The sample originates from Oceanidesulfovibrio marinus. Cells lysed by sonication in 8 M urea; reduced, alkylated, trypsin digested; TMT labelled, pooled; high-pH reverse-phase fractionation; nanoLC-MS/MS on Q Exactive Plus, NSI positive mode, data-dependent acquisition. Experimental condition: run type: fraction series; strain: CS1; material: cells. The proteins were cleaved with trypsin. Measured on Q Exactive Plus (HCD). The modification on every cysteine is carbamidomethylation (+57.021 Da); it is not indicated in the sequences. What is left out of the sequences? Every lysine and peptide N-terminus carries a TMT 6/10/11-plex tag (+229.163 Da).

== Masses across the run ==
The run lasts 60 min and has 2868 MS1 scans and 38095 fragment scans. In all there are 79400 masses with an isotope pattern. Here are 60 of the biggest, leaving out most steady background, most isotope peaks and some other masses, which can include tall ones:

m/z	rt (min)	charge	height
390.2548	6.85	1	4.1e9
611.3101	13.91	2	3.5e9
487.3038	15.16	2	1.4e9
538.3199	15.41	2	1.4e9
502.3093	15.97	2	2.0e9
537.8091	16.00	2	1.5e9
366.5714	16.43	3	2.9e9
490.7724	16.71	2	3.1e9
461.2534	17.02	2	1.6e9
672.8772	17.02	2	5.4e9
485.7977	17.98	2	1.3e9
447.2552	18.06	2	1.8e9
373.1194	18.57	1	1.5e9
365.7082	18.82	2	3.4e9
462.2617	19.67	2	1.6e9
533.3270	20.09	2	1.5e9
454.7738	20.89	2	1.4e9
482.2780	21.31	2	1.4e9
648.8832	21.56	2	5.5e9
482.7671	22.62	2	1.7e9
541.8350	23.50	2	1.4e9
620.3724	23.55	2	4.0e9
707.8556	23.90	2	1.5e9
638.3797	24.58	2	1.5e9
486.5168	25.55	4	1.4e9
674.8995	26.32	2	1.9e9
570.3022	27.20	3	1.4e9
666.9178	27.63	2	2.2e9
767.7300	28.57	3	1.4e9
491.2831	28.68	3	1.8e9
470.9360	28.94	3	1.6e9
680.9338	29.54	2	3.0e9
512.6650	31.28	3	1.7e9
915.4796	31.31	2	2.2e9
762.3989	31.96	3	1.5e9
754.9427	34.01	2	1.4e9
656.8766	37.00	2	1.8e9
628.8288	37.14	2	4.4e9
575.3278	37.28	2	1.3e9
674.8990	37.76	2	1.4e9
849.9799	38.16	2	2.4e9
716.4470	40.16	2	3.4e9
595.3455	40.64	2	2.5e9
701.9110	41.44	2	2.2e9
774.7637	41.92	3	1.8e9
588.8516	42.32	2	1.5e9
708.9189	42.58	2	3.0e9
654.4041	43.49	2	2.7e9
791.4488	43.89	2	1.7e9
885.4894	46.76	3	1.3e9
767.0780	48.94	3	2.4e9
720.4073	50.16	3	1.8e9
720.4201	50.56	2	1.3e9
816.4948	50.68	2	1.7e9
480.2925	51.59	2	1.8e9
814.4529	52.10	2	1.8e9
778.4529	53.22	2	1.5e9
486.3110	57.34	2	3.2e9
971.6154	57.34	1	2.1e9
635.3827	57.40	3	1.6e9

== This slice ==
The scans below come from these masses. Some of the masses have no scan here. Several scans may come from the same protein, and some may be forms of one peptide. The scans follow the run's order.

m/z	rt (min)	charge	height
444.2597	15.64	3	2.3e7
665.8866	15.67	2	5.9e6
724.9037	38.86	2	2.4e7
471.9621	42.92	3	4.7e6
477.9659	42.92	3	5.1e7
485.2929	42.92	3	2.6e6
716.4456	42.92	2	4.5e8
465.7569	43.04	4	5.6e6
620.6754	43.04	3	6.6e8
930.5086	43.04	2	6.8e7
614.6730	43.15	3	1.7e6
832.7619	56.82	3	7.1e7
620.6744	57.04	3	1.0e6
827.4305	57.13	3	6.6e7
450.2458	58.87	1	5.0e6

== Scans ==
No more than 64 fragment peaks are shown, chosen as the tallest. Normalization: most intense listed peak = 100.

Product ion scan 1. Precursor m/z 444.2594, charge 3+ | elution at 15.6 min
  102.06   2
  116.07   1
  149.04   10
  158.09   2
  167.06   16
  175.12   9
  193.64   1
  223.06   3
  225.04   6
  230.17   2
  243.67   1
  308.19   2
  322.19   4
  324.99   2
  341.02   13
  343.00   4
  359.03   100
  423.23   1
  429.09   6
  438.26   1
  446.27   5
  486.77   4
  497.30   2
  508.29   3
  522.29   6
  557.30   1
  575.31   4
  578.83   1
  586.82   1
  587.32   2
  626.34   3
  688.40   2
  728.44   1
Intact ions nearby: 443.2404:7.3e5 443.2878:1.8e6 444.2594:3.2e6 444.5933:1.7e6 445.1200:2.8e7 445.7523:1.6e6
First choice: RQEIESAIR 99%
Fragment ions: 102.06 [imm. E] | 158.09 [y1-NH3] | 175.12 [y1] | 193.64 [b1++] | 230.17 [cleaved tag] | 322.19 [b3++] | 438.26 [p-H2O+++] | 446.27 [y4] | 486.77 [b6++] | 497.30 [b2-NH3] | 522.29 [b7++] | 557.30 [y5-H2O] | 575.31 [y5] | 578.83 [b8++] | 626.34 [b3-NH3] | 688.40 [y6]

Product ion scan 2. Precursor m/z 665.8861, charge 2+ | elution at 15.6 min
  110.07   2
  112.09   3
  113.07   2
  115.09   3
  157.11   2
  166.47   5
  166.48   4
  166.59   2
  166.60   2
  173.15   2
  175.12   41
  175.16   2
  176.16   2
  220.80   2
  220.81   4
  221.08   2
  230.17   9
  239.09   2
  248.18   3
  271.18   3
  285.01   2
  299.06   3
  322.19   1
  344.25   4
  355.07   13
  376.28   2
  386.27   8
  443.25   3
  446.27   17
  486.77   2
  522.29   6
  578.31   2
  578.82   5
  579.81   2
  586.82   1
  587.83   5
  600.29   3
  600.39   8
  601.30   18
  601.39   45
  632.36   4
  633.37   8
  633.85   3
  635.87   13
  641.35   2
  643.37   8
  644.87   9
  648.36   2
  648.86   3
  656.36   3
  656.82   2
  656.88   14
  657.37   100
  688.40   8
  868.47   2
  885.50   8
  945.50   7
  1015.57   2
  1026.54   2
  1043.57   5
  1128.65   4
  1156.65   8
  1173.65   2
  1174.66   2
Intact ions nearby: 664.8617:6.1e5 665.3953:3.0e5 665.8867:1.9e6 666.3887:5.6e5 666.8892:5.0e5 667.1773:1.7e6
Same neutral mass as scan 1, at another charge and at about the same time. The peaks in common include scan 1's b6++, b7++, b8++, y1, y4 and y6.
First choice: RQEIESAIR 99%
Fragment ions: 112.09 [imm. R-NH3] | 157.11 [y1-H2O] | 175.12 [y1] | 230.17 [cleaved tag] | 271.18 [y2-NH3] | 386.27 [b1] | 443.25 [b5++] | 446.27 [y4] | 486.77 [b6++] | 522.29 [b7++] | 578.82 [b8++] | 643.37 [b3] | 656.88 [p-H2O++] | 657.37 [p-NH3++] | 688.40 [y6] | 868.47 [b5-NH3] | 885.50 [b5] | 945.50 [y8] | 1015.57 [a7] | 1026.54 [b7-NH3] | 1043.57 [b7] | 1128.65 [a8] | 1156.65 [b8]

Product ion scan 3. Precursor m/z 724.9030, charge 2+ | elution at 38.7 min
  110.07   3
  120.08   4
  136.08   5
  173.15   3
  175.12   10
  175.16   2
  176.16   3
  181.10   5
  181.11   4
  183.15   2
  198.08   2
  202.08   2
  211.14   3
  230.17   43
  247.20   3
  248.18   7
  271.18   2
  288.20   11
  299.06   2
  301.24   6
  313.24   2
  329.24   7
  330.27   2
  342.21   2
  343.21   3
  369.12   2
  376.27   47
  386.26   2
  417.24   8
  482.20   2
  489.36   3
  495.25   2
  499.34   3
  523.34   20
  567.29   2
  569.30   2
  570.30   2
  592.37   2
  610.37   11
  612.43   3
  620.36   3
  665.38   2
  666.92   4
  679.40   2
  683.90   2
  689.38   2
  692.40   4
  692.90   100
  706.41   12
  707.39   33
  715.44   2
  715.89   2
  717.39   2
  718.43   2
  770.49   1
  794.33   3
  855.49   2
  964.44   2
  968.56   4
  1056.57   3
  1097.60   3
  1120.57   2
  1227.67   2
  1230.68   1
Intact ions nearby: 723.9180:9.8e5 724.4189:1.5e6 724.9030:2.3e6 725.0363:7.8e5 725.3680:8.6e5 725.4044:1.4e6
First choice: VGLLSAM(ox)DELR 90%
Fragment ions: 175.12 [y1] | 230.17 [cleaved tag] | 271.18 [y2-NH3] | 288.20 [y2] | 301.24 [a1] | 329.24 [b1] | 386.26 [b2] | 417.24 [y3] | 499.34 [b3] | 612.43 [b4] | 692.90 [p-CH4SO++] | 715.89 [p-H2O++] | 770.49 [b6] | 968.56 [b8-CH4SO] | 1056.57 [y10-CH4SO] | 1097.60 [b9-CH4SO] | 1120.57 [y10]

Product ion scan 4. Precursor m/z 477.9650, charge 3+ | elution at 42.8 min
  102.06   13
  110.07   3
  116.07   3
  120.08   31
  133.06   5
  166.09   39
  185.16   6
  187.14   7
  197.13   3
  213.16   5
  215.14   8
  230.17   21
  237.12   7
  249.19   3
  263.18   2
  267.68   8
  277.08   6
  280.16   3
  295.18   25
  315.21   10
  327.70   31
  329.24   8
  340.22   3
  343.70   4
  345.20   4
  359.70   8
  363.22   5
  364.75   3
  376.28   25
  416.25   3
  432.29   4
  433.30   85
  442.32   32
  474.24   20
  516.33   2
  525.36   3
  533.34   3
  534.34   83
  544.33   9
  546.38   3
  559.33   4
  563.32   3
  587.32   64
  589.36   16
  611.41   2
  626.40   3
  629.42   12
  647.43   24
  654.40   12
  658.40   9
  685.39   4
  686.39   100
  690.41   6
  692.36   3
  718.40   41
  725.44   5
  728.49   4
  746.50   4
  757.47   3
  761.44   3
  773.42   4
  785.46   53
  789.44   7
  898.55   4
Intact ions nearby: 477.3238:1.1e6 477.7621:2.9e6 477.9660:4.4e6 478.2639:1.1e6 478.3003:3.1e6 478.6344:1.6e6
First choice: DELVVLTGK 99%
Fragment ions: 102.06 [imm. E] | 185.16 [int(LV-CO)] | 187.14 [int(LT-CO)] | 197.13 [int(LT-H2O)] | 213.16 [int(LV)] | 215.14 [int(LT)] | 230.17 [cleaved tag] | 267.68 [y3++] | 315.21 [y4-H2O++] | 345.20 [b1] | 364.75 [y5-H2O++] | 376.28 [y1] | 433.30 [y2] | 474.24 [b2] | 516.33 [y3-H2O] | 534.34 [y3] | 559.33 [a3] | 587.32 [b3] | 629.42 [y4-H2O] | 647.43 [y4] | 658.40 [a4] | 686.39 [b4] | 728.49 [y5-H2O] | 746.50 [y5] | 757.47 [a5] | 785.46 [b5] | 898.55 [b6]

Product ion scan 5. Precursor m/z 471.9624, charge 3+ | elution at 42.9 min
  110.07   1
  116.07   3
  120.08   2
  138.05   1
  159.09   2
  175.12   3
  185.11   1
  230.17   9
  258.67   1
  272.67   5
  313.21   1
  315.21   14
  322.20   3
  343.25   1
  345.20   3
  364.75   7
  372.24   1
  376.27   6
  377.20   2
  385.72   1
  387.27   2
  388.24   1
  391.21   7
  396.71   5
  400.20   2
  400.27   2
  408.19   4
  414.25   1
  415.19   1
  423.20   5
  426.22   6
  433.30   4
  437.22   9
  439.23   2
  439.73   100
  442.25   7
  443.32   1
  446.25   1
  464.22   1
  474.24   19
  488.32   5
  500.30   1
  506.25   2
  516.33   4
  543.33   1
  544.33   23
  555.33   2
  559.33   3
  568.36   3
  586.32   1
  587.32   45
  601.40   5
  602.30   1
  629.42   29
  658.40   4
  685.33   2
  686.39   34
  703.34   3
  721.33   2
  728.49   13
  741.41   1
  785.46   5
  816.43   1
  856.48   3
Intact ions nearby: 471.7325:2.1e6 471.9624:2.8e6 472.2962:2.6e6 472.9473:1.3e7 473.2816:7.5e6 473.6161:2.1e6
Compared with scan 4, the neutral mass is about 18.01 Da lighter. The peaks in common include that scan's b1, b2, b3, b4, b5, y1 and y2. Shifted by that mass, divided by the ion's charge: that scan's y3 to 516.33, y3++ to 258.67, y4 to 629.42, y5 to 728.49.
First choice: DELVVLT(-h2o)GK 90%
Fragment ions: 230.17 [cleaved tag] | 258.67 [y3++] | 315.21 [y4++] | 345.20 [b1] | 364.75 [y5++] | 376.27 [y1] | 433.30 [y2] | 446.25 [a2] | 474.24 [b2] | 516.33 [y3] | 559.33 [a3] | 587.32 [b3] | 629.42 [y4] | 658.40 [a4] | 686.39 [b4] | 728.49 [y5] | 785.46 [b5]

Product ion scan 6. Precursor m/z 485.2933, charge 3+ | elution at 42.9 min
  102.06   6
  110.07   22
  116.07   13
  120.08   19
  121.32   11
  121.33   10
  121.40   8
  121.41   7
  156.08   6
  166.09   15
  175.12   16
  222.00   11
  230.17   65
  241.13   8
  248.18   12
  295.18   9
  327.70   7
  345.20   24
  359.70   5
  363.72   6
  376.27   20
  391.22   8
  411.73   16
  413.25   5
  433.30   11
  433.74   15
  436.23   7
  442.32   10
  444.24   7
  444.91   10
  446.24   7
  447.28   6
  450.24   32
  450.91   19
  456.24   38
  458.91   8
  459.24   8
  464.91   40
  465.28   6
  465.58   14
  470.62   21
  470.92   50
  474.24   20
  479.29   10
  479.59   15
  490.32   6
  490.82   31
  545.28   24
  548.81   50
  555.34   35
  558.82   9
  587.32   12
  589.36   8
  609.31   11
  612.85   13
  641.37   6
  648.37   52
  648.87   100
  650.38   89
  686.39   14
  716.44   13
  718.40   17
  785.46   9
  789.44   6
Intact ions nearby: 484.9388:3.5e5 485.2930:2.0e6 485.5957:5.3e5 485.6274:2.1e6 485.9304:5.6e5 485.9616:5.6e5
First choice: none found

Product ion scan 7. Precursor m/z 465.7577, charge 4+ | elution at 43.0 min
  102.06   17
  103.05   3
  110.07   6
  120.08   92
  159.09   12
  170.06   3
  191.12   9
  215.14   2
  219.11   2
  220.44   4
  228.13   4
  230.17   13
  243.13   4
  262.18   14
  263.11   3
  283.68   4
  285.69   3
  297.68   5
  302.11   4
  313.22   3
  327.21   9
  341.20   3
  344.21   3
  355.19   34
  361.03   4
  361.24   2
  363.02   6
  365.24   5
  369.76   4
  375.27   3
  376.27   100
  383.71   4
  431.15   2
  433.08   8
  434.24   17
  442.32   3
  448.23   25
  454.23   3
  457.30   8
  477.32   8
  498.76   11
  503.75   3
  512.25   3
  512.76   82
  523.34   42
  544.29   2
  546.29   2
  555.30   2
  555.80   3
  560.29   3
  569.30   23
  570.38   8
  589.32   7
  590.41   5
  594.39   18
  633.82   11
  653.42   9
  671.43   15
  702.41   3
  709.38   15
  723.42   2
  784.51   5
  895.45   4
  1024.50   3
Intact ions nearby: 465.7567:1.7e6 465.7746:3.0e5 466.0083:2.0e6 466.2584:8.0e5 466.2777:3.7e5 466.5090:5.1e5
First choice: NIHDWELEAFK 99%
Fragment ions: 102.06 [imm. E] | 110.07 [imm. H] | 120.08 [imm. F] | 159.09 [imm. W] | 191.12 [int(AF-CO)] | 215.14 [int(EL-CO)] | 219.11 [int(AF)] | 230.17 [cleaved tag] | 243.13 [int(EL)] | 262.18 [y2++] | 297.68 [b3++] | 302.11 [int(DW)] | 344.21 [b1] | 355.19 [b4++] | 376.27 [y1] | 431.15 [int(DWE)] | 448.23 [b5++] | 457.30 [b2] | 503.75 [b6-H2O++] | 512.76 [b6++] | 523.34 [y2] | 560.29 [b7-H2O++] | 569.30 [b7++] | 594.39 [y3] | 633.82 [b8++] | 709.38 [b4] | 723.42 [y4] | 895.45 [b5] | 1024.50 [b6]

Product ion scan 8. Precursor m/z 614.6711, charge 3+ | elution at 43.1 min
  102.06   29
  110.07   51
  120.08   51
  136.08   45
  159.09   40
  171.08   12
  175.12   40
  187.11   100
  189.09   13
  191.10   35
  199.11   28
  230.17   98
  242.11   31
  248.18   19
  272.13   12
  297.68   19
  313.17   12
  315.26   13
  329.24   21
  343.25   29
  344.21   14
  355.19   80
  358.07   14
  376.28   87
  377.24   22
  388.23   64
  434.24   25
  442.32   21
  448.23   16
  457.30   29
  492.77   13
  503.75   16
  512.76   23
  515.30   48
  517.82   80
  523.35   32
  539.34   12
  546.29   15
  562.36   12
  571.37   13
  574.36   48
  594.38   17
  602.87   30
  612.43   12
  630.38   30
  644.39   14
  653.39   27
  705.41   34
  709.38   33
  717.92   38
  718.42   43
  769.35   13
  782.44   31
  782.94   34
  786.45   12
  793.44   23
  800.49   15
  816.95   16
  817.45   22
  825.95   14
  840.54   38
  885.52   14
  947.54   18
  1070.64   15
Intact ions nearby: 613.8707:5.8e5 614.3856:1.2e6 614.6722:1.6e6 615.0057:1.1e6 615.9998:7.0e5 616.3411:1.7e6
Against scan 7, this peptide measures about 18.01 Da lighter. Recurring here: that scan's b3++, b4, b4++, b5++, b6++, y1, y2 and y3. Moved by the same mass: scan 7's y4 to 705.41.
First choice: NIHDWELE(-h2o)AFK 80% or NIHDWE(-h2o)LEAFK 10%
The site of the modification is ambiguous.
Fragment ions, taking the likeliest candidate: 102.06 [imm. E] | 110.07 [imm. H] | 120.08 [imm. F] | 159.09 [imm. W] | 230.17 [cleaved tag] | 297.68 [b3++] | 344.21 [b1] | 355.19 [b4++] | 376.28 [y1] | 448.23 [b5++] | 457.30 [b2] | 503.75 [b6-H2O++] | 512.76 [b6++] | 523.35 [y2] | 594.38 [y3] | 705.41 [y4] | 709.38 [b4] | 800.49 [y5-H2O] | 947.54 [y6]

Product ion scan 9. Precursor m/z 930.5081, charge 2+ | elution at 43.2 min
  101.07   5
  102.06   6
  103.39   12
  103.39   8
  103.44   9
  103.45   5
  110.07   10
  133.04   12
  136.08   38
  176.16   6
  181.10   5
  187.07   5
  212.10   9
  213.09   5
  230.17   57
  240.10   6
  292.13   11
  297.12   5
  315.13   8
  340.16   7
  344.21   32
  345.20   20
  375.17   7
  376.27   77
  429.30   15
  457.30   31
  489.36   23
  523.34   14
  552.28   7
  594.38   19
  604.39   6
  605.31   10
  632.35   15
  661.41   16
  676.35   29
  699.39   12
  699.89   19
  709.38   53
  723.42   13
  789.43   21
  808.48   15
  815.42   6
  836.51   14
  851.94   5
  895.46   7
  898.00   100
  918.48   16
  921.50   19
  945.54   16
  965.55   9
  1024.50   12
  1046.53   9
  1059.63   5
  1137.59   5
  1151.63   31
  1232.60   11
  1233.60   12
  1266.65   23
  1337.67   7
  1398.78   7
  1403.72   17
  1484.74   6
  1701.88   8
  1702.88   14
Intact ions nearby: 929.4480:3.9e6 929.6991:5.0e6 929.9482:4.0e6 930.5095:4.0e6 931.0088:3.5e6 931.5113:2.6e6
Same neutral mass as scan 7, at another charge and at about the same time. Recurring here: that scan's b2, b4, b5, b6, y1, y2, y3 and y4.
First choice: NIHDWELEAFK 99%
Fragment ions: 102.06 [imm. E] | 110.07 [imm. H] | 230.17 [cleaved tag] | 344.21 [b1] | 376.27 [y1] | 429.30 [a2] | 457.30 [b2] | 523.34 [y2] | 594.38 [y3] | 709.38 [b4] | 723.42 [y4] | 836.51 [y5] | 895.46 [b5] | 921.50 [p-H2O++] | 965.55 [y6] | 1024.50 [b6] | 1137.59 [b7] | 1151.63 [y7] | 1337.67 [b9] | 1403.72 [y9] | 1484.74 [b10]
Another precursor seems to contribute: DPYALEQGEYQTACTEACPNGAIHFGDLK, 4+, precursor 929.20. Ions: 489.36 [y2] | 604.39 [y3] | 605.31 [b3] | 661.41 [y4] | 676.35 [b4] | 789.43 [b5] | 808.48 [y5] | 918.48 [b6] | 945.54 [y6] | 1046.53 [b7] | 1232.60 [b9]

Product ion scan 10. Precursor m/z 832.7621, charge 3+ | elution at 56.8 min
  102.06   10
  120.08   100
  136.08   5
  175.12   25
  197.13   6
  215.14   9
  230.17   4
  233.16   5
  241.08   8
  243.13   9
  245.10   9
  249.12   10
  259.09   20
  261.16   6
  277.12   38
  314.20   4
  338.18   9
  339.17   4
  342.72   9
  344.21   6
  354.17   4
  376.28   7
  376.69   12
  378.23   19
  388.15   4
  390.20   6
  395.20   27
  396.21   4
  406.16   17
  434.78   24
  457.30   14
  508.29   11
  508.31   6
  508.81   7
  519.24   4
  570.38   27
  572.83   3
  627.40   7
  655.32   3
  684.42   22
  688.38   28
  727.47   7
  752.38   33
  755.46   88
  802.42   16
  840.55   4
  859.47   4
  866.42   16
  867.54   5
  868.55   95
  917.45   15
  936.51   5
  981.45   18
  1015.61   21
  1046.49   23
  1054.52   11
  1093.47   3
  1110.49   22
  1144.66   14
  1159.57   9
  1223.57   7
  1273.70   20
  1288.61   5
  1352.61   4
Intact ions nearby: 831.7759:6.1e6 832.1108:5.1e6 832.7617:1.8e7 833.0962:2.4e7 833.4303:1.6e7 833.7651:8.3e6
First choice: NLIGGALFEEIEDNPM(ox)LGYR 99%
Fragment ions: 102.06 [imm. E] | 120.08 [imm. F] | 136.08 [imm. Y] | 175.12 [y1] | 215.14 [int(EI-CO)] | 230.17 [cleaved tag] | 233.16 [int(LF-CO)] | 241.08 [int(EE-H2O)] | 243.13 [int(EI)] | 245.10 [int(PM(ox))] | 249.12 [int(FE-CO)] | 259.09 [int(EE)] | 261.16 [int(LF)] | 277.12 [int(FE)] | 338.18 [y2] | 344.21 [b1] | 376.69 [y6++] | 388.15 [int(FEE-H2O)] | 390.20 [int(LFE)] | 395.20 [y3] | 406.16 [int(FEE)] | 457.30 [b2] | 508.29 [y4] | 519.24 [int(LFEE)] | 570.38 [b3] | 627.40 [b4] | 655.32 [y5] | 684.42 [b5] | 688.38 [y6-CH4SO] | 727.47 [a6] | 752.38 [y6] | 755.46 [b6] | 802.42 [y7-CH4SO] | 840.55 [a7] | 866.42 [y7] | 868.55 [b7] | 917.45 [y8-CH4SO] | 981.45 [y8] | 1015.61 [b8] | 1046.49 [y9-CH4SO] | 1093.47 [y9-NH3] | 1110.49 [y9] | 1144.66 [b9] | 1159.57 [y10-CH4SO] | 1223.57 [y10] | 1273.70 [b10] | 1288.61 [y11-CH4SO] | 1352.61 [y11]

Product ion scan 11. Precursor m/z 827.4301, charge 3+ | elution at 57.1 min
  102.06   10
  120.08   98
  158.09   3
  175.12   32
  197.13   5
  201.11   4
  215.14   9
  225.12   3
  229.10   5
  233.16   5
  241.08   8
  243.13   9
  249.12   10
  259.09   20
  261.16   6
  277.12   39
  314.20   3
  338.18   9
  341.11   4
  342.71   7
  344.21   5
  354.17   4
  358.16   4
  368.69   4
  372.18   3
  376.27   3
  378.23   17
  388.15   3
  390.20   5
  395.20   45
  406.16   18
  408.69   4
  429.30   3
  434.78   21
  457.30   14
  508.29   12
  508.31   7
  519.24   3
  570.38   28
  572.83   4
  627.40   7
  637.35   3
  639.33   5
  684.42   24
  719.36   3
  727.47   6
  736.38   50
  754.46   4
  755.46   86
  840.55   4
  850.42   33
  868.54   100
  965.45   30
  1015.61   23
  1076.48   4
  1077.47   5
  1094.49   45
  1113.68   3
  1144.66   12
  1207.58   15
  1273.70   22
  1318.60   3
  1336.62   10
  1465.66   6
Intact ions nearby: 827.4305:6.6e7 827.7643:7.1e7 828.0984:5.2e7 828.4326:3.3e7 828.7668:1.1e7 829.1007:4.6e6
Against scan 10, this peptide measures about 16.00 Da lighter. Recurring here: that scan's b7, b8, b9, b10, y1, y2, y3 and y4. Shifted by that mass, divided by the ion's charge: scan 10's y5 to 639.33, y6 to 736.38, y6++ to 368.69, y7 to 850.42, y8 to 965.45.
First choice: NLIGGALFEEIEDNPMLGYR 99%
Fragment ions: 102.06 [imm. E] | 120.08 [imm. F] | 158.09 [y1-NH3] | 175.12 [y1] | 201.11 [int(PM-CO)] | 215.14 [int(EI-CO)] | 225.12 [int(EI-H2O)] | 229.10 [int(PM)] | 233.16 [int(LF-CO)] | 241.08 [int(EE-H2O)] | 243.13 [int(EI)] | 249.12 [int(FE-CO)] | 259.09 [int(EE)] | 261.16 [int(LF)] | 277.12 [int(FE)] | 338.18 [y2] | 344.21 [b1] | 354.17 [int(EEI-H2O)] | 358.16 [int(IED)] | 368.69 [y6++] | 372.18 [int(EEI)] | 388.15 [int(FEE-H2O)] | 390.20 [int(LFE)] | 395.20 [y3] | 406.16 [int(FEE)] | 429.30 [a2] | 457.30 [b2] | 508.29 [y4] | 519.24 [int(LFEE)] | 570.38 [b3] | 627.40 [b4] | 639.33 [y5] | 684.42 [b5] | 719.36 [y6-NH3] | 727.47 [a6] | 736.38 [y6] | 755.46 [b6] | 840.55 [a7] | 850.42 [y7] | 868.54 [b7] | 965.45 [y8] | 1015.61 [b8] | 1076.48 [y9-H2O] | 1077.47 [y9-NH3] | 1094.49 [y9] | 1144.66 [b9] | 1207.58 [y10] | 1273.70 [b10] | 1318.60 [y11-H2O] | 1336.62 [y11] | 1465.66 [y12]

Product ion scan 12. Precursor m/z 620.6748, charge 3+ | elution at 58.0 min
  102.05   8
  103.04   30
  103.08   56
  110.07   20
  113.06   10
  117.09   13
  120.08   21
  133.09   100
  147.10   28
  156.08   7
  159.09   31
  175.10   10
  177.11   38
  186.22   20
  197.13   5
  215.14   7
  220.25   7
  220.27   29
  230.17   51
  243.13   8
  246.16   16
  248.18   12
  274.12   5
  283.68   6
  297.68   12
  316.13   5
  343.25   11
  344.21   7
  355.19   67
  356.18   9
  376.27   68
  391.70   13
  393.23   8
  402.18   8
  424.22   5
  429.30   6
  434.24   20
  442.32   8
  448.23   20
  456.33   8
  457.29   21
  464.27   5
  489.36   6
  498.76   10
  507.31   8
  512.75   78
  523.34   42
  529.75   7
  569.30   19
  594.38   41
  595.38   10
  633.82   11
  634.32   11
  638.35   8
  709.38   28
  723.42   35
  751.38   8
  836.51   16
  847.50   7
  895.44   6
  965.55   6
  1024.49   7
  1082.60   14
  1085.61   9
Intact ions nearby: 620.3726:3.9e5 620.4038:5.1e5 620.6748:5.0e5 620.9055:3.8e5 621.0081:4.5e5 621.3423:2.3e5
Same neutral mass as scan 7, in a different charge state, but 15 min later. Recurring here: scan 7's b6, b6++, b7++, b8++, y1, y2, y3 and y4.
First choice: NIHDWELEAFK 99%
Fragment ions: 102.05 [imm. E] | 110.07 [imm. H] | 120.08 [imm. F] | 159.09 [imm. W] | 215.14 [int(EL-CO)] | 230.17 [cleaved tag] | 243.13 [int(EL)] | 297.68 [b3++] | 316.13 [int(WE)] | 344.21 [b1] | 355.19 [b4++] | 376.27 [y1] | 429.30 [a2] | 448.23 [b5++] | 457.29 [b2] | 512.75 [b6++] | 523.34 [y2] | 569.30 [b7++] | 594.38 [y3] | 633.82 [b8++] | 634.32 [b8++ iso1] | 709.38 [b4] | 723.42 [y4] | 836.51 [y5] | 965.55 [y6] | 1024.49 [b6]

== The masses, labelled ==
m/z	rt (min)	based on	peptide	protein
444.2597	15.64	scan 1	RQEIESAIR	Phosphoenolpyruvate synthase (A0A6P1ZK04)
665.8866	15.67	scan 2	RQEIESAIR	Phosphoenolpyruvate synthase (A0A6P1ZK04)
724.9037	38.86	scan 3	VGLLSAM(ox)DELR	Phosphoenolpyruvate synthase (A0A6P1ZK04)
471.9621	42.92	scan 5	DELVVLT(-h2o)GK	Phosphoenolpyruvate synthase (A0A6P1ZK04)
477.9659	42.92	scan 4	DELVVLTGK	Phosphoenolpyruvate synthase (A0A6P1ZK04)
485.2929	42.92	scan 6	unknown	-
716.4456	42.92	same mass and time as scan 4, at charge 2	DELVVLTGK	Phosphoenolpyruvate synthase (A0A6P1ZK04)
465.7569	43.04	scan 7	NIHDWELEAFK	Phosphoenolpyruvate synthase (A0A6P1ZK04)
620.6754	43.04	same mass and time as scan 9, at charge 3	NIHDWELEAFK	Phosphoenolpyruvate synthase (A0A6P1ZK04)
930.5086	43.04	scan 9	NIHDWELEAFK	Phosphoenolpyruvate synthase (A0A6P1ZK04)
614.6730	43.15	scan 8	NIHDWELE(-h2o)AFK (site uncertain)	Phosphoenolpyruvate synthase (A0A6P1ZK04)
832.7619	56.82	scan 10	NLIGGALFEEIEDNPM(ox)LGYR	Phosphoenolpyruvate synthase (A0A6P1ZK04)
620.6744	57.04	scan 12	NIHDWELEAFK	Phosphoenolpyruvate synthase (A0A6P1ZK04)
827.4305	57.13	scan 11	NLIGGALFEEIEDNPMLGYR	Phosphoenolpyruvate synthase (A0A6P1ZK04)
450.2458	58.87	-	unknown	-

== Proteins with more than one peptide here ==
- Scans 1, 2, 3, 4, 5, 7, 8, 9, 10, 11 and 12: 5 peptides of Phosphoenolpyruvate synthase (DQK91_06945, A0A6P1ZK04). These scans cover residues 762-770, 778-786, 816-826, 882-901 and 906-916 of its 1201 residues.